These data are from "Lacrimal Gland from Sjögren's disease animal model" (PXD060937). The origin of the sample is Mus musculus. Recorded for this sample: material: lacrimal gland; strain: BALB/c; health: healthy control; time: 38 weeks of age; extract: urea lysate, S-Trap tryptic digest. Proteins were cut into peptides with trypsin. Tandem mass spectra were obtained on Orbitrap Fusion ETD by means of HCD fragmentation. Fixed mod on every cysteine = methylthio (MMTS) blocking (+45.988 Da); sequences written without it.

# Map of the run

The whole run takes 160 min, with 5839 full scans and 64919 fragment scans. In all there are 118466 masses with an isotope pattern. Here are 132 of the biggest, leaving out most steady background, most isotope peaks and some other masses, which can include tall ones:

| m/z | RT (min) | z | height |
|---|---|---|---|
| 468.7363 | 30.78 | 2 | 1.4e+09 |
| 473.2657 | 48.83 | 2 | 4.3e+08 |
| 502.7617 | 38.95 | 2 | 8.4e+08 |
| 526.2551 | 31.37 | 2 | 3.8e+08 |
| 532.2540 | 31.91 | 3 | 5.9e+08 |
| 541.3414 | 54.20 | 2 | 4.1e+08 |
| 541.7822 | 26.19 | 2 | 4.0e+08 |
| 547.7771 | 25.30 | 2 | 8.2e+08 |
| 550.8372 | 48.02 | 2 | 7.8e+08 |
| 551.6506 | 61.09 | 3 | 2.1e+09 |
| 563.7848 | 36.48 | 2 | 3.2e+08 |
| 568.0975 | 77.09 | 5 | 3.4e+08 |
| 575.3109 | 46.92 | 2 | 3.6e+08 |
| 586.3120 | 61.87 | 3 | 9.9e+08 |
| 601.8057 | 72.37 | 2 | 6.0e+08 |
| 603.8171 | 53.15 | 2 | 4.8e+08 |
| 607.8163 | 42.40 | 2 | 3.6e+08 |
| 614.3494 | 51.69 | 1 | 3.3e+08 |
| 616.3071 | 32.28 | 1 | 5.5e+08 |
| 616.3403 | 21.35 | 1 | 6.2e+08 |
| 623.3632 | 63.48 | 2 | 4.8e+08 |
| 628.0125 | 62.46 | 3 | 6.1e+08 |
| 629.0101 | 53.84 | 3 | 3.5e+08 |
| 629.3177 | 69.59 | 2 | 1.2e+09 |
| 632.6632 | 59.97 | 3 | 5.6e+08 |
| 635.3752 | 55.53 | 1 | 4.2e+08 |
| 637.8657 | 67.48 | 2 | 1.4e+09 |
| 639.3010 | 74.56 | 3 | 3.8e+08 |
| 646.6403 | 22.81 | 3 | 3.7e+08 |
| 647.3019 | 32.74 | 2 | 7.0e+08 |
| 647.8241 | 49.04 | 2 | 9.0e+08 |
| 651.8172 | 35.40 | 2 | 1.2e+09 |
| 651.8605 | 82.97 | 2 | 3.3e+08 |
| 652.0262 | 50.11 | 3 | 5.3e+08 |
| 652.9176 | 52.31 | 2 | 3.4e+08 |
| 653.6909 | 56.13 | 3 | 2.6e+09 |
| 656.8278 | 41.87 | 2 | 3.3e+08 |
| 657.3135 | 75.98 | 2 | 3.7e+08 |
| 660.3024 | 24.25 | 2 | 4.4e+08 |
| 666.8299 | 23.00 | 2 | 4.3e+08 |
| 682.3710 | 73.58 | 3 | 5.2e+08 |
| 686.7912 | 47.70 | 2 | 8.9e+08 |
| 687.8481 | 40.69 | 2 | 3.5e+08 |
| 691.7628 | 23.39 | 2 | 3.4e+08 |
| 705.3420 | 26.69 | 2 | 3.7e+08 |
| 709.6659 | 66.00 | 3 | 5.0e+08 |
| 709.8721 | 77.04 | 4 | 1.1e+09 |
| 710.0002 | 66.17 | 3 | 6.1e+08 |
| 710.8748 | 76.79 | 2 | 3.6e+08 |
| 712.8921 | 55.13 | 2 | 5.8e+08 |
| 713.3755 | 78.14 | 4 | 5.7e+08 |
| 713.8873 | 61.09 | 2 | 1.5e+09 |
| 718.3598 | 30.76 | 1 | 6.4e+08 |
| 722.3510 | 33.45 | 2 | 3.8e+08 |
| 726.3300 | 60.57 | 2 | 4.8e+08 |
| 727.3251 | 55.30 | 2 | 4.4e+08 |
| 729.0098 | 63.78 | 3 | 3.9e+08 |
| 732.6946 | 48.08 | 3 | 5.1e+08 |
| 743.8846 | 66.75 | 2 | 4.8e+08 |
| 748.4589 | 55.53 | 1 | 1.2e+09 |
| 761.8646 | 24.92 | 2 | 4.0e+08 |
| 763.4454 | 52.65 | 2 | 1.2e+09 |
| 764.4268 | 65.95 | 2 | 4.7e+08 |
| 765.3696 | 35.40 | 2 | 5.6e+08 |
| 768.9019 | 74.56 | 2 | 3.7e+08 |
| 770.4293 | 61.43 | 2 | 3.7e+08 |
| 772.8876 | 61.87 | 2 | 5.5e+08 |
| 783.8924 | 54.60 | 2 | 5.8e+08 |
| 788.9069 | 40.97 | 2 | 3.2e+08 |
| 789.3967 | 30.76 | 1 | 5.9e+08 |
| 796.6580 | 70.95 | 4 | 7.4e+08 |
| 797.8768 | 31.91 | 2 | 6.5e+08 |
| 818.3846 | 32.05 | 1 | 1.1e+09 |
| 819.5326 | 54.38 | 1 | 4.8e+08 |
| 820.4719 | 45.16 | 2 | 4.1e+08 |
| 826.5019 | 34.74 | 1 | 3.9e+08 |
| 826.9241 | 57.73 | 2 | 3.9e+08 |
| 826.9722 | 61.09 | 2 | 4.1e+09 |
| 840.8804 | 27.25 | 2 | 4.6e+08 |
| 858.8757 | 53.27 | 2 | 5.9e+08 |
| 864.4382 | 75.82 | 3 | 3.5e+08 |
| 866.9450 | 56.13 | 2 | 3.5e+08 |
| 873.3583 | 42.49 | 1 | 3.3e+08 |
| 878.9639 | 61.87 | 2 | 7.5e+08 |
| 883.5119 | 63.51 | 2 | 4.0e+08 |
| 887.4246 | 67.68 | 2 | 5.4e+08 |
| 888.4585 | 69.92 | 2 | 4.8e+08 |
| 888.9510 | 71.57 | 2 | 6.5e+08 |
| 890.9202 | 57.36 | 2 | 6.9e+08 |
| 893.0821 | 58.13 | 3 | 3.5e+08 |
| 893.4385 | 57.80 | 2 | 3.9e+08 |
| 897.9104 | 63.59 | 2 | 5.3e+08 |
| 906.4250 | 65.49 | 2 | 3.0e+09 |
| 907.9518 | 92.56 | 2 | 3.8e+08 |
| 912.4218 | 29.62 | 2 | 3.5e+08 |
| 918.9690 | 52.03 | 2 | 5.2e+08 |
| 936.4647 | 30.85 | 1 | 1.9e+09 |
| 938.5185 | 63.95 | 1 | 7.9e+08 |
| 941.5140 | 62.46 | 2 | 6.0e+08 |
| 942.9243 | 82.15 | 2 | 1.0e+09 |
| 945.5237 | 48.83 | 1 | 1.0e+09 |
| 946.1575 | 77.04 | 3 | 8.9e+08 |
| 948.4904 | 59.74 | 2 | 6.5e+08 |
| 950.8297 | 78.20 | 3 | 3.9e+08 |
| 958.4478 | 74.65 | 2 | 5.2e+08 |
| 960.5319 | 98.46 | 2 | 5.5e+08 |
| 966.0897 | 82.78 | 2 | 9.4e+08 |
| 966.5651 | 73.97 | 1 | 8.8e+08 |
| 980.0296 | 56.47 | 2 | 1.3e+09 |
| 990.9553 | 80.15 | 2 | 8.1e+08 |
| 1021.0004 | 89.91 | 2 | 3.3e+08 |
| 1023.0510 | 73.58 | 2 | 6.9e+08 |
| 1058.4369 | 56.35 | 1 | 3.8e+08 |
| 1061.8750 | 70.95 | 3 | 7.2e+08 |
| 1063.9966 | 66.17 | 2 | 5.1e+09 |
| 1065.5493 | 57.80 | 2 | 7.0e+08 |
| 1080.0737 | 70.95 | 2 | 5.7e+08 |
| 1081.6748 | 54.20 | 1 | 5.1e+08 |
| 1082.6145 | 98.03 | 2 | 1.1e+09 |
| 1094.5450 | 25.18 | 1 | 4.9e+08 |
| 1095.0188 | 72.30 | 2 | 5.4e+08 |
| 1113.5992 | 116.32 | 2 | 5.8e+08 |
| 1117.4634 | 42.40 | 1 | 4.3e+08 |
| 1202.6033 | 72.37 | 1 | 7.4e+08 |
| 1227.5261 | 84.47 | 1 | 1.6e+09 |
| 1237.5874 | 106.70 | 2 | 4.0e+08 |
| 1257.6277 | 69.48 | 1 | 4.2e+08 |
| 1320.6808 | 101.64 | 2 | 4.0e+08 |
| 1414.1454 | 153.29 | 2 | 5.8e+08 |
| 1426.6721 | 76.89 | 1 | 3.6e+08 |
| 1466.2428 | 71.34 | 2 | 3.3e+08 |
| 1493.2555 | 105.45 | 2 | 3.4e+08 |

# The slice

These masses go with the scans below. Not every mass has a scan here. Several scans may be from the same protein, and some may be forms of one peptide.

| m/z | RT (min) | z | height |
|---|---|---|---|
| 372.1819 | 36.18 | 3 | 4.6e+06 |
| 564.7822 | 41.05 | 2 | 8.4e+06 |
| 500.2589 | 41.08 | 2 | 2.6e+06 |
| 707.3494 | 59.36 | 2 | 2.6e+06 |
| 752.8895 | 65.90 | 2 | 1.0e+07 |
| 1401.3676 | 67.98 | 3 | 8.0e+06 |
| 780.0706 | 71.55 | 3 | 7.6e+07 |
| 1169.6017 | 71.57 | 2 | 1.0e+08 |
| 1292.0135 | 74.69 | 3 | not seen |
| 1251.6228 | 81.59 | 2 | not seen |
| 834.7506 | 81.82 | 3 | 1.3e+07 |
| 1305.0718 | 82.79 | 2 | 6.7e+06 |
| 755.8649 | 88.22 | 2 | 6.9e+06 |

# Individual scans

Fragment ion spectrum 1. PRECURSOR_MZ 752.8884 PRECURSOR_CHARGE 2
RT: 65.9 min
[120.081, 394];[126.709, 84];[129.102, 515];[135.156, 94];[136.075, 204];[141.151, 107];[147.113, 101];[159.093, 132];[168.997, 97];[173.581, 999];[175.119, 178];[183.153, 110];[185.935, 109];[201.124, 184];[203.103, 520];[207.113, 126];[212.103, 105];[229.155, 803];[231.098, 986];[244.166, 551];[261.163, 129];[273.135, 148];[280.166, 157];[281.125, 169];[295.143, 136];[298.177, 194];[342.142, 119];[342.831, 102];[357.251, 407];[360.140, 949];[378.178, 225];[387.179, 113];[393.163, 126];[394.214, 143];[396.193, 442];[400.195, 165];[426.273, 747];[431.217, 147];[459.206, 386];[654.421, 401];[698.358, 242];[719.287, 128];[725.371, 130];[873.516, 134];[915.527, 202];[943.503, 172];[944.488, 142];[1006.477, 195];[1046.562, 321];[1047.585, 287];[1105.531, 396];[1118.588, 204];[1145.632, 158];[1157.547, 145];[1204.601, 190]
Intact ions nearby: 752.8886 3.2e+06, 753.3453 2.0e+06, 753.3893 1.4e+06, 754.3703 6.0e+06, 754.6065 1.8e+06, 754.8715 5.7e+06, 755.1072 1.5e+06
Proposed sequence: TEEVMFNPSLKPL - 99%
Source protein: Carbonic anhydrase 6 (Ca6, P18761)
Peaks accounted for: 120.081 -> immonium F | 203.103 -> a2 | 229.155 -> y2 | 231.098 -> b2 | 280.166 -> int. PSL-18 | 298.177 -> int. PSL | 357.251 -> y3 | 360.140 -> b3 | 426.273 -> int. PSLK | 431.217 -> a4 | 459.206 -> b4 | 654.421 -> y6 | 915.527 -> y8 | 1046.562 -> y9 | 1145.632 -> y10

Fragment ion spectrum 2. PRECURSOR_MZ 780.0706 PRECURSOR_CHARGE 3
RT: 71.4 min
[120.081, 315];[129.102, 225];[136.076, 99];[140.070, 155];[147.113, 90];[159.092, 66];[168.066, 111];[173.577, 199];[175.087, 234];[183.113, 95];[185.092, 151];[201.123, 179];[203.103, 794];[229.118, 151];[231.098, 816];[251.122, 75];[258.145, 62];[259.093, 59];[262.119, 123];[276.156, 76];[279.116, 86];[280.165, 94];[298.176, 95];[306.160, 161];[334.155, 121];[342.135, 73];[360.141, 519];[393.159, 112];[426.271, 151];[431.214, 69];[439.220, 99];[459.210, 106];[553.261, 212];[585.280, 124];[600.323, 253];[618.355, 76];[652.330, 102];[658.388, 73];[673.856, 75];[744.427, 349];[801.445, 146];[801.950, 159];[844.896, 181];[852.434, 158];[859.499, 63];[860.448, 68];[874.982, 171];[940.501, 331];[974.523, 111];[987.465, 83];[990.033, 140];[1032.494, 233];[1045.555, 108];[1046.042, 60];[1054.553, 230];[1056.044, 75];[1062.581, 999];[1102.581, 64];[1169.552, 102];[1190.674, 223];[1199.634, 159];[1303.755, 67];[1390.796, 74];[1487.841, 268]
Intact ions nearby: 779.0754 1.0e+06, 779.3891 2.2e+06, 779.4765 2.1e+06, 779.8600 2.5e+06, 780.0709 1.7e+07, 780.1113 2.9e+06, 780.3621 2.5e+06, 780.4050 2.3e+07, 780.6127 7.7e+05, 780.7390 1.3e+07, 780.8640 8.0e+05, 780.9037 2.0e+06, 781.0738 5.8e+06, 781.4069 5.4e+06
Against scan 1, the neutral mass is about 833.43 Da heavier. The peaks in common include scan 1's b2, b3 and b4. Moved by the same mass: scan 1's y2 to 1062.581 (y9 here), y3 to 1190.674 (y10 here), y6 to 1487.841 (y13 here).
Proposed sequence: TEEVMFNPSLKPLSLVNYEK - 99%
Source protein: Carbonic anhydrase 6 (Ca6, P18761)
Peaks accounted for: 120.081 -> immonium F | 129.102 -> y1-18 | 136.076 -> immonium Y | 147.113 -> y1 | 183.113 -> int. SL-18 | 185.092 -> int. PS | 201.123 -> int. SL | 203.103 -> a2 | 229.118 -> int. EV | 231.098 -> b2 | 251.122 -> int. MF-28 | 258.145 -> y2-18 | 259.093 -> int. EE | 262.119 -> int. FN | 276.156 -> y2 | 279.116 -> int. MF | 280.165 -> int. PSL-18 | 298.176 -> int. PSL | 342.135 -> b3-18 | 360.141 -> b3 | 393.159 -> int. MFN | 426.271 -> int. PSLK | 431.214 -> a4 | 439.220 -> y3 | 459.210 -> b4 | 553.261 -> y4 | 652.330 -> y5 | 744.427 -> y13^2 | 801.445 -> y14^2 | 801.950 -> y14^2+i | 852.434 -> y7 | 874.982 -> y15^2 | 940.501 -> y16^2 | 990.033 -> y17^2 | 1045.555 -> y9-17 | 1046.042 -> y18-17^2 | 1054.553 -> y18^2 | 1062.581 -> y9 | 1190.674 -> y10 | 1303.755 -> y11 | 1390.796 -> y12 | 1487.841 -> y13
Likely also present: VDFPQDQLATLTGR/2 at m/z 780.90, with 618.355 -> y6 | 859.499 -> y8 | 974.523 -> y9 | 1102.581 -> y10 | 1199.634 -> y11

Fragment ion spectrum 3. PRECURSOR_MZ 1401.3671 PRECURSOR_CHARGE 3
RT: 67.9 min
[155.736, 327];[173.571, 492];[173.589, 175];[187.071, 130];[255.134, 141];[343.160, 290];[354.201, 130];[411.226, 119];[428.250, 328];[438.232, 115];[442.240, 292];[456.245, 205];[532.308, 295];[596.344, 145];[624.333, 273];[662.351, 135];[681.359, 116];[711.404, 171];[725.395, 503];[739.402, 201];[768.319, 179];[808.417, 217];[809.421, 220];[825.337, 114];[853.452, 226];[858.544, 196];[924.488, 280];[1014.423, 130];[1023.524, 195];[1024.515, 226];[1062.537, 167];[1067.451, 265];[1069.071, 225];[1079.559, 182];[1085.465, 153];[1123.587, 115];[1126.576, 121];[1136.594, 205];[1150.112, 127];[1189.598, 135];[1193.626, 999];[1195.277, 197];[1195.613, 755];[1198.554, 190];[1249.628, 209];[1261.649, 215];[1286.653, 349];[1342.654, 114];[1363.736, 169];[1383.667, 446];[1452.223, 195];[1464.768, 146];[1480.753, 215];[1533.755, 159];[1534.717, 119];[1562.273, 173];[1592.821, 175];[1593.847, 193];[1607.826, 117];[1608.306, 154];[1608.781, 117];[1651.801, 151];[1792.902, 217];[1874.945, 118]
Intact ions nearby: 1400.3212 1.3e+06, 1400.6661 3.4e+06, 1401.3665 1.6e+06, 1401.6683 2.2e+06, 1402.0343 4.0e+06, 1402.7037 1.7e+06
Proposed sequence: no reliable match

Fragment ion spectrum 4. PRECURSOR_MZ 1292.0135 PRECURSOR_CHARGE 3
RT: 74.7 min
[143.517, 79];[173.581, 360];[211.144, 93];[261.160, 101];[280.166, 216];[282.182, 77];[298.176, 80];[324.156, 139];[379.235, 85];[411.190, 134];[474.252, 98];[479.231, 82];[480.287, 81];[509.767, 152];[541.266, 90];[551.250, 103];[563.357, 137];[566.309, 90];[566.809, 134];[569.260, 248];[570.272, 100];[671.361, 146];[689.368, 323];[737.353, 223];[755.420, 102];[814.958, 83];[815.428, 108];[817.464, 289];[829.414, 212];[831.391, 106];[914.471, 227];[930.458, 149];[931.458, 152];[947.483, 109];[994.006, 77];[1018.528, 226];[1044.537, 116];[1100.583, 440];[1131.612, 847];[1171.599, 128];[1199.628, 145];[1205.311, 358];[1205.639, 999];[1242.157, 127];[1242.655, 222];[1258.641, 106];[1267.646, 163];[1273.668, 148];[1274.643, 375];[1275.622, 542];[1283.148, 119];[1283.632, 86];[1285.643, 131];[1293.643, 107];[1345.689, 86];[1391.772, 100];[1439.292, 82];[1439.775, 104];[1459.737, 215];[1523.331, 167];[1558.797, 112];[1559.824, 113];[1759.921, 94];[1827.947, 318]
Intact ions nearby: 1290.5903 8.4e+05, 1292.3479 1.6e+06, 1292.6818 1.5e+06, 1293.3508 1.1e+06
Proposed sequence: IFPPESSAPAPLALPLSVTSAPTAVNSSAPADKPLSNMK - 90%
Source protein: Poly [ADP-ribose] polymerase (Parp1, Q921K2)
Peaks accounted for: 261.160 -> b2 | 280.166 -> int. PLS-18 | 282.182 -> int. APL | 298.176 -> int. PLS | 324.156 -> int. PPE | 379.235 -> int. PAPL | 411.190 -> int. PPES | 479.231 -> y4 | 563.357 -> int. PAPLAL | 566.309 -> b5-18 | 569.260 -> int. PPESSA | 671.361 -> y6-18 | 689.368 -> y6 | 815.428 -> y16^2 | 817.464 -> y7 | 829.414 -> b8 | 914.471 -> y18^2 | 1100.583 -> y10 | 1171.599 -> y11 | 1205.311 -> y37^3 | 1205.639 -> y37^3+i | 1242.157 -> y25^2 | 1242.655 -> y25^2+i | 1258.641 -> y12 | 1345.689 -> y13 | 1391.772 -> b14 | 1439.292 -> y29^2 | 1459.737 -> y14 | 1523.331 -> y31^2 | 1558.797 -> y15 | 1827.947 -> y18

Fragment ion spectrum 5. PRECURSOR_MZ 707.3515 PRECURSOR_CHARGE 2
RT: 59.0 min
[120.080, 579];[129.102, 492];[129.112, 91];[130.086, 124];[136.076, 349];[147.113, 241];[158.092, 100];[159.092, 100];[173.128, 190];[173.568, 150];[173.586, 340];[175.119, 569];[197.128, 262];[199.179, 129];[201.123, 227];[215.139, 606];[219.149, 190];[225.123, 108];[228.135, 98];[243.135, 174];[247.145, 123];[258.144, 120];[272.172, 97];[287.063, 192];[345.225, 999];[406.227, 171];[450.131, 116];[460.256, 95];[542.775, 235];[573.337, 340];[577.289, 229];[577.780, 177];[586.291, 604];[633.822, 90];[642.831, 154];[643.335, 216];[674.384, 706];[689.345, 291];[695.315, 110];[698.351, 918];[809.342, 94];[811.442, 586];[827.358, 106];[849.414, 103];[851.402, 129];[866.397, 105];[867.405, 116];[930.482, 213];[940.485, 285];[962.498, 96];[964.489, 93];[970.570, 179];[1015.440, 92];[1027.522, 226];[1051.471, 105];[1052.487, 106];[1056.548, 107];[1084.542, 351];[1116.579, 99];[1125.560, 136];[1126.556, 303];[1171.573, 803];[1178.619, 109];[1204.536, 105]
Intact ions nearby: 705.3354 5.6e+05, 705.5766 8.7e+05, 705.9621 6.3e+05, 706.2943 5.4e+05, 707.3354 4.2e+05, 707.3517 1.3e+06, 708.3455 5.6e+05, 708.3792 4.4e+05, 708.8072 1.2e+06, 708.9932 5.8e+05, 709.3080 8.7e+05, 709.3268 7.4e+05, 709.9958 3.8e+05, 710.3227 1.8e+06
Proposed sequence: ELSGSEHTIDGIR - 99%
Source protein: Carbonic anhydrase 6 (Ca6, P18761)
Peaks accounted for: 158.092 -> y1-17 | 173.128 -> int. LS-28 | 175.119 -> y1 | 201.123 -> int. LS | 215.139 -> a2 | 225.123 -> b2-18 | 243.135 -> b2 | 258.144 -> int. LSG | 345.225 -> y3 | 406.227 -> y7^2 | 460.256 -> y4 | 542.775 -> y10^2 | 573.337 -> y5 | 577.289 -> y11-18^2 | 577.780 -> y11-17^2 | 586.291 -> y11^2 | 633.822 -> y12-18^2 | 642.831 -> y12^2 | 643.335 -> y12^2+i | 674.384 -> y6 | 698.351 -> parent-18^2 | 811.442 -> y7 | 940.485 -> y8 | 1027.522 -> y9 | 1051.471 -> b10-18 | 1084.542 -> y10 | 1171.573 -> y11

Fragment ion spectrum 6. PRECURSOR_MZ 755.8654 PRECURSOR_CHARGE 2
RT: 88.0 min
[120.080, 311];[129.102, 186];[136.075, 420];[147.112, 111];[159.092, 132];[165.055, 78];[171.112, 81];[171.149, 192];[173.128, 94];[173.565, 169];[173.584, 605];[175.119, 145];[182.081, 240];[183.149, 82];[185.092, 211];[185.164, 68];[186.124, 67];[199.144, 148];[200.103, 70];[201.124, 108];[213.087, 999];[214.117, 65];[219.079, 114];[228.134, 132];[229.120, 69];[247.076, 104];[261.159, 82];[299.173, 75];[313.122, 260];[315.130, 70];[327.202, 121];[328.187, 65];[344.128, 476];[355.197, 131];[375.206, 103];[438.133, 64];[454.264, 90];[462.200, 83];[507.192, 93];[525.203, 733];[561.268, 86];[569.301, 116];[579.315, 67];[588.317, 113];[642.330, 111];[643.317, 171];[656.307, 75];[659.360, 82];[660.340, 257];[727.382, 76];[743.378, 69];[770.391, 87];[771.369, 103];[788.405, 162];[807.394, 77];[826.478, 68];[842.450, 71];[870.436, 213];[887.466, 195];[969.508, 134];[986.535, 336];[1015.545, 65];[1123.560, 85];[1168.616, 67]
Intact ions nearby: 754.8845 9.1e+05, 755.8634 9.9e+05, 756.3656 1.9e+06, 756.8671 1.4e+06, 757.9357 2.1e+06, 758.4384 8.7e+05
Proposed sequence: VVEANFLNVPDMY - 99%
Source protein: a variant or close relative of Carbonic anhydrase 6 (Ca6, P18761)
Peaks accounted for: 120.080 -> immonium F | 136.075 -> immonium Y | 171.149 -> a2 | 182.081 -> y1 | 199.144 -> b2 | 313.122 -> y2 | 315.130 -> int. EAN | 327.202 -> int. LNV | 328.187 -> b3 | 344.128 -> int. PDM | 375.206 -> int. NFL | 462.200 -> int. EANF | 507.192 -> y4-18 | 525.203 -> y4 | 642.330 -> b6-18 | 643.317 -> b6-17 | 660.340 -> b6 | 870.436 -> b8-17 | 887.466 -> b8 | 969.508 -> b9-17 | 986.535 -> b9

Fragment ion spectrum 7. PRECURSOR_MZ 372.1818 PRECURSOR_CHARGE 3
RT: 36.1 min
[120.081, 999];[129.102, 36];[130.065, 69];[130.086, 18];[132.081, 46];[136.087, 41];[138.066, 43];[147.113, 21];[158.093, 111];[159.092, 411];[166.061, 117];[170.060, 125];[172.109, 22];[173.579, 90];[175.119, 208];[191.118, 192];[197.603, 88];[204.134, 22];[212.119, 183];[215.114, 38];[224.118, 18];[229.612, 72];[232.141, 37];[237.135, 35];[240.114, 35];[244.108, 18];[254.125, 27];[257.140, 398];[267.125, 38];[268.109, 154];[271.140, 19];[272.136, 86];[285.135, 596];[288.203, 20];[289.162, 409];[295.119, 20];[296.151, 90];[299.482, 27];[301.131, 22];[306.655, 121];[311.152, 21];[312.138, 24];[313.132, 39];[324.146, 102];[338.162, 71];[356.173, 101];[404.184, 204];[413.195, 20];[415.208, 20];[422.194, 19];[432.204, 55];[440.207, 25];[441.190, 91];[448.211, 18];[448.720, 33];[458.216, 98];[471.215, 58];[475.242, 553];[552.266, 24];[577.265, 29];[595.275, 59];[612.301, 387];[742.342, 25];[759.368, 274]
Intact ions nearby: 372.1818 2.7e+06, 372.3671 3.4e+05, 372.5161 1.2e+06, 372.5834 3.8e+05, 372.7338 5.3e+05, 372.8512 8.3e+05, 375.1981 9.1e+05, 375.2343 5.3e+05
Proposed sequence: AFHFHWGGR - 99%
Source protein: Carbonic anhydrase 6 (Ca6, P18761)
Peaks accounted for: 120.081 -> immonium F | 158.093 -> y1-17 | 159.092 -> immonium W | 175.119 -> y1 | 191.118 -> a2 | 215.114 -> y2-17 | 229.612 -> y4-17^2 | 232.141 -> y2 | 244.108 -> int. WG | 257.140 -> int. FH-28 | 272.136 -> y3-17 | 285.135 -> int. FH | 289.162 -> y3 | 296.151 -> int. HW-28 | 299.482 -> y7^3 | 301.131 -> int. WGG | 306.655 -> y5^2 | 324.146 -> int. HW | 338.162 -> b3-18 | 356.173 -> b3 | 422.194 -> int. HFH | 432.204 -> int. FHF | 440.207 -> y7-17^2 | 448.720 -> y7^2 | 458.216 -> y4-17 | 471.215 -> int. FHW | 475.242 -> y4 | 595.275 -> y5-17 | 612.301 -> y5 | 742.342 -> y6-17 | 759.368 -> y6

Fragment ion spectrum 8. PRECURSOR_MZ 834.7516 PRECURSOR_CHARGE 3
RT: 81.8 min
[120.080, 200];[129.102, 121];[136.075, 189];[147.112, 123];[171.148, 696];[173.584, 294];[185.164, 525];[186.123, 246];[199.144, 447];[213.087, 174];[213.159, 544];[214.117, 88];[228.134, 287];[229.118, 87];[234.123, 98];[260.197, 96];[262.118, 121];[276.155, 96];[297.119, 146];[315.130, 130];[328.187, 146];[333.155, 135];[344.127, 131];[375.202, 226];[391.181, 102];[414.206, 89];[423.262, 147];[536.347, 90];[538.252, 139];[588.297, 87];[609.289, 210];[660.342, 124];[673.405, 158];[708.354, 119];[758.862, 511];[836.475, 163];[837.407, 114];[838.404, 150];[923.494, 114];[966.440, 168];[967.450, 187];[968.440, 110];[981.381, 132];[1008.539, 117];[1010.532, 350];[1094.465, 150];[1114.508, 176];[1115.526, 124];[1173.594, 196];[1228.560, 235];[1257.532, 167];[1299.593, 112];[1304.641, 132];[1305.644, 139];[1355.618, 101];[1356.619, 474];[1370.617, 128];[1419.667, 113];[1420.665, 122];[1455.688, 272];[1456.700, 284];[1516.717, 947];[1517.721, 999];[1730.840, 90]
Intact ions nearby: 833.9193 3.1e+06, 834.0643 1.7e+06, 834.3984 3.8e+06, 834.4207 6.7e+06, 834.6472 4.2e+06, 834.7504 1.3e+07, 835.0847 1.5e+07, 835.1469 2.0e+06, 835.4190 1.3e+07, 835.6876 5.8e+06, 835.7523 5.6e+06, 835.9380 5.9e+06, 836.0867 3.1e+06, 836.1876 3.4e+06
Compared with scan 6, this peptide measures about 991.52 Da heavier. The peaks in common include that scan's b2, b3 and b6. Shifted by that mass: that scan's y1 to 1173.594 (y9 here), y2 to 1304.641 (y10 here), y4 to 1516.717 (y12 here).
Proposed sequence: VVEANFLNVPDMYSSYHLYLK - 99%
Source protein: a variant or close relative of Carbonic anhydrase 6 (Ca6, P18761)
Peaks accounted for: 120.080 -> immonium F | 129.102 -> y1-18 | 136.075 -> immonium Y | 147.112 -> y1 | 171.148 -> a2 | 199.144 -> b2 | 260.197 -> y2 | 297.119 -> int. EAN-18 | 315.130 -> int. EAN | 328.187 -> b3 | 333.155 -> int. ANF | 344.127 -> int. PDM | 375.202 -> int. NFL | 423.262 -> y3 | 536.347 -> y4 | 660.342 -> b6 | 673.405 -> y5 | 758.862 -> y12^2 | 836.475 -> y6 | 923.494 -> y7 | 1010.532 -> y8 | 1173.594 -> y9 | 1304.641 -> y10 | 1305.644 -> y10+i | 1419.667 -> y11 | 1420.665 -> y11+i | 1516.717 -> y12 | 1517.721 -> y12+i
Likely also present: VLVGANFEEVAFDEK/2 at m/z 833.92, with 213.159 -> b2 | 276.155 -> y2 | 391.181 -> y3 | 538.252 -> y4 | 609.289 -> y5 | 708.354 -> y6 | 966.440 -> y8 | 1355.618 -> y12

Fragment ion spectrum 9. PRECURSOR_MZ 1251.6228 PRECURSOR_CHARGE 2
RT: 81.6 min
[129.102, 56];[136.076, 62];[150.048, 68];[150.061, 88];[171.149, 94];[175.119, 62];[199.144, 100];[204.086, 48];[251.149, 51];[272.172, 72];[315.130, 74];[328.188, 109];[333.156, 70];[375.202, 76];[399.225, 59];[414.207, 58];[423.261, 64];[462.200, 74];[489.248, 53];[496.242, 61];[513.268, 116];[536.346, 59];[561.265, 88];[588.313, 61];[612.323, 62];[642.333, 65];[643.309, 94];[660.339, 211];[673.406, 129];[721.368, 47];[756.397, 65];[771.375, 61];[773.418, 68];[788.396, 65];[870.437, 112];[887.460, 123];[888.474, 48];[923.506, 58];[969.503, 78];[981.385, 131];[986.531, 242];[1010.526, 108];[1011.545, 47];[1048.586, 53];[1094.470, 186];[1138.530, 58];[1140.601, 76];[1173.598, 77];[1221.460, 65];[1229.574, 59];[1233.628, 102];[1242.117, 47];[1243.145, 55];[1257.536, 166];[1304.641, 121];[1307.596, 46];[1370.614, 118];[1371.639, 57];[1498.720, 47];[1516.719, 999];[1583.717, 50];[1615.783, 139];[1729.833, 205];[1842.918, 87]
Same neutral mass as scan 8, at another charge and at about the same time. The peaks in common include that scan's y3, y4, y5, y7, y8, y9, y10 and y12.
Proposed sequence: VVEANFLNVPDMYSSYHLYLK - 99%
Source protein: a variant or close relative of Carbonic anhydrase 6 (Ca6, P18761)
Peaks accounted for: 129.102 -> y1-18 | 136.076 -> immonium Y | 171.149 -> a2 | 199.144 -> b2 | 251.149 -> int. HL | 315.130 -> int. EAN | 328.188 -> b3 | 333.156 -> int. ANF | 375.202 -> int. NFL | 399.225 -> b4 | 423.261 -> y3 | 462.200 -> int. EANF | 489.248 -> int. NFLN | 496.242 -> b5-17 | 513.268 -> b5 | 536.346 -> y4 | 642.333 -> b6-18 | 643.309 -> b6-17 | 660.339 -> b6 | 673.406 -> y5 | 756.397 -> b7-17 | 773.418 -> b7 | 870.437 -> b8-17 | 887.460 -> b8 | 923.506 -> y7 | 969.503 -> b9-17 | 986.531 -> b9 | 1010.526 -> y8 | 1173.598 -> y9 | 1304.641 -> y10 | 1498.720 -> y12-18 | 1516.719 -> y12 | 1615.783 -> y13 | 1729.833 -> y14 | 1842.918 -> y15

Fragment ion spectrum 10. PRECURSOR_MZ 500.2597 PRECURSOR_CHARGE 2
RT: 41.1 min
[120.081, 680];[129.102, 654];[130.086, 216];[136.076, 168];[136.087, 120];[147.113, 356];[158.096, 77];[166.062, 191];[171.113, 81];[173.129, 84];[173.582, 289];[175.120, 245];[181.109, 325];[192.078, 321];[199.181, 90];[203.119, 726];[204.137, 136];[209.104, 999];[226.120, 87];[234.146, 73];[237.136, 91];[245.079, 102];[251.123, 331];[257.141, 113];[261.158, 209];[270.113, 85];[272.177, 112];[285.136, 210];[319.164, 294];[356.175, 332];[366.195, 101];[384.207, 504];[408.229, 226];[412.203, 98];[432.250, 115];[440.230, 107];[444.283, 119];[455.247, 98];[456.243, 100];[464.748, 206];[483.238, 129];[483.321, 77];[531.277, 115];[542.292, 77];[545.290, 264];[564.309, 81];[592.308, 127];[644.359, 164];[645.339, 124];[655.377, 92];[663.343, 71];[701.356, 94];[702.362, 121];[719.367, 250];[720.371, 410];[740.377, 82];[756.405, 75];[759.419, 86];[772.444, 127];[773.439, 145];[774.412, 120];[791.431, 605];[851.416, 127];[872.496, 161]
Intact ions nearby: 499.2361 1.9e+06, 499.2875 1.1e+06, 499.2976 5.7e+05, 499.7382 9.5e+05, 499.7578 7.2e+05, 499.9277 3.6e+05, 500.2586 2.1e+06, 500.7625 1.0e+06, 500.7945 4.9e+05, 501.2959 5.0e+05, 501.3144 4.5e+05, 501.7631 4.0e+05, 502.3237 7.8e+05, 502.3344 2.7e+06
Proposed sequence: AHFVHFNK - 99%
Source protein: Carbonic anhydrase 6 (Ca6, P18761)
Peaks accounted for: 120.081 -> immonium F | 129.102 -> y1-18 | 130.086 -> y1-17 | 147.113 -> y1 | 181.109 -> a2 | 209.104 -> b2 | 261.158 -> y2 | 356.175 -> b3 | 384.207 -> int. HFV | 408.229 -> y3 | 455.247 -> b4 | 456.243 -> y7-17^2 | 464.748 -> y7^2 | 531.277 -> int. FVHF | 545.290 -> y4 | 564.309 -> a5 | 592.308 -> b5 | 644.359 -> y5 | 774.412 -> y6-17 | 791.431 -> y6

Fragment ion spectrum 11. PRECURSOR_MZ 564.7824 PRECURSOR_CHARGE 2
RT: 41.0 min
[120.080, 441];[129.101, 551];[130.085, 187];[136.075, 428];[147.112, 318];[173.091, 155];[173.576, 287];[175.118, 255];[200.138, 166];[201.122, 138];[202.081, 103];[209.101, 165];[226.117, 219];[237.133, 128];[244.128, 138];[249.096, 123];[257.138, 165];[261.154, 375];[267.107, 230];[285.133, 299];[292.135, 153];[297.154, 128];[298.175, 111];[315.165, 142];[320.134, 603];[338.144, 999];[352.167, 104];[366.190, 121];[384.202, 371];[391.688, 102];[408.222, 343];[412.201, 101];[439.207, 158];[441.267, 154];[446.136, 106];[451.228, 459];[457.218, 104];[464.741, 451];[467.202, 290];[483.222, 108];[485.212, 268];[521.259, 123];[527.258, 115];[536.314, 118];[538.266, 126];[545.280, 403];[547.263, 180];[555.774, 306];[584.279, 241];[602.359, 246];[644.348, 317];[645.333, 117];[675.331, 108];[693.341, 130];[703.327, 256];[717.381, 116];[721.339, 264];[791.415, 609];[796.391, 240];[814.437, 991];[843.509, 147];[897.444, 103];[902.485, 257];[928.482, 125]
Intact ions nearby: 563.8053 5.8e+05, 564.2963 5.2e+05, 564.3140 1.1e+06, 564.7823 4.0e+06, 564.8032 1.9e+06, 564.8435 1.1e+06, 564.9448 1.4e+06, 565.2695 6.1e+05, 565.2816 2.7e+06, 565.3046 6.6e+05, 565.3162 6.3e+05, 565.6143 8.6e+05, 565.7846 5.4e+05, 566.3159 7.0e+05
Relative to scan 10, this peptide measures about 129.05 Da heavier. The two peak together, so the shorter may have broken off the longer in the ion source. Shared peaks include scan 10's y1, y2, y3, y4, y5, y6 and y7^2. Moved by the same mass: that scan's b2 to 338.144 (b3 here), b3 to 485.212 (b4 here), b4 to 584.279 (b5 here), b5 to 721.339 (b6 here).
Proposed sequence: EAHFVHFNK - 99%
Source protein: Carbonic anhydrase 6 (Ca6, P18761)
Peaks accounted for: 120.080 -> immonium F | 129.101 -> y1-18 | 130.085 -> y1-17 | 147.112 -> y1 | 173.091 -> a2 | 209.101 -> int. AH | 237.133 -> int. VH | 244.128 -> y2-17 | 257.138 -> int. HF-28 | 261.154 -> y2 | 285.133 -> int. HF | 320.134 -> b3-18 | 338.144 -> b3 | 352.167 -> b6-18^2 | 384.202 -> int. HFV | 408.222 -> y3 | 457.218 -> a4 | 464.741 -> y7^2 | 467.202 -> b4-18 | 485.212 -> b4 | 521.259 -> int. HFVH | 545.280 -> y4 | 555.774 -> parent-18^2 | 584.279 -> b5 | 644.348 -> y5 | 693.341 -> a6 | 703.327 -> b6-18 | 721.339 -> b6 | 791.415 -> y6 | 928.482 -> y7

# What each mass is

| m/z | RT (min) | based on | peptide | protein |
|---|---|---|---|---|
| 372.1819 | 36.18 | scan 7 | AFHFHWGGR | Ca6 |
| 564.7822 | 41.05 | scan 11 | EAHFVHFNK | Ca6 |
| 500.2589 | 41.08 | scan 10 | AHFVHFNK | Ca6 |
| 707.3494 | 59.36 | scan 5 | ELSGSEHTIDGIR | Ca6 |
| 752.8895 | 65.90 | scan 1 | TEEVMFNPSLKPL | Ca6 |
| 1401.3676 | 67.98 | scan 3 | not assigned | - |
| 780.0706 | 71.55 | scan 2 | TEEVMFNPSLKPLSLVNYEK | Ca6 |
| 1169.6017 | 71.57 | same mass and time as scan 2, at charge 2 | TEEVMFNPSLKPLSLVNYEK | Ca6 |
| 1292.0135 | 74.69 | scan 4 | IFPPESSAPAPLALPLSVTSAPTAVNSSAPADKPLSNMK | Parp1 |
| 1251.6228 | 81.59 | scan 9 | VVEANFLNVPDMYSSYHLYLK | a variant or close relative of Ca6 |
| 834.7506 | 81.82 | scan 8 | VVEANFLNVPDMYSSYHLYLK | a variant or close relative of Ca6 |
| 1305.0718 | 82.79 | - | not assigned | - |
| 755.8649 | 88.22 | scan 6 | VVEANFLNVPDMY | a variant or close relative of Ca6 |

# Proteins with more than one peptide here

- Scans 1, 2, 5, 6, 7, 8, 9, 10 and 11: 8 peptides of Carbonic anhydrase 6 (Ca6, P18761) or of its close relatives.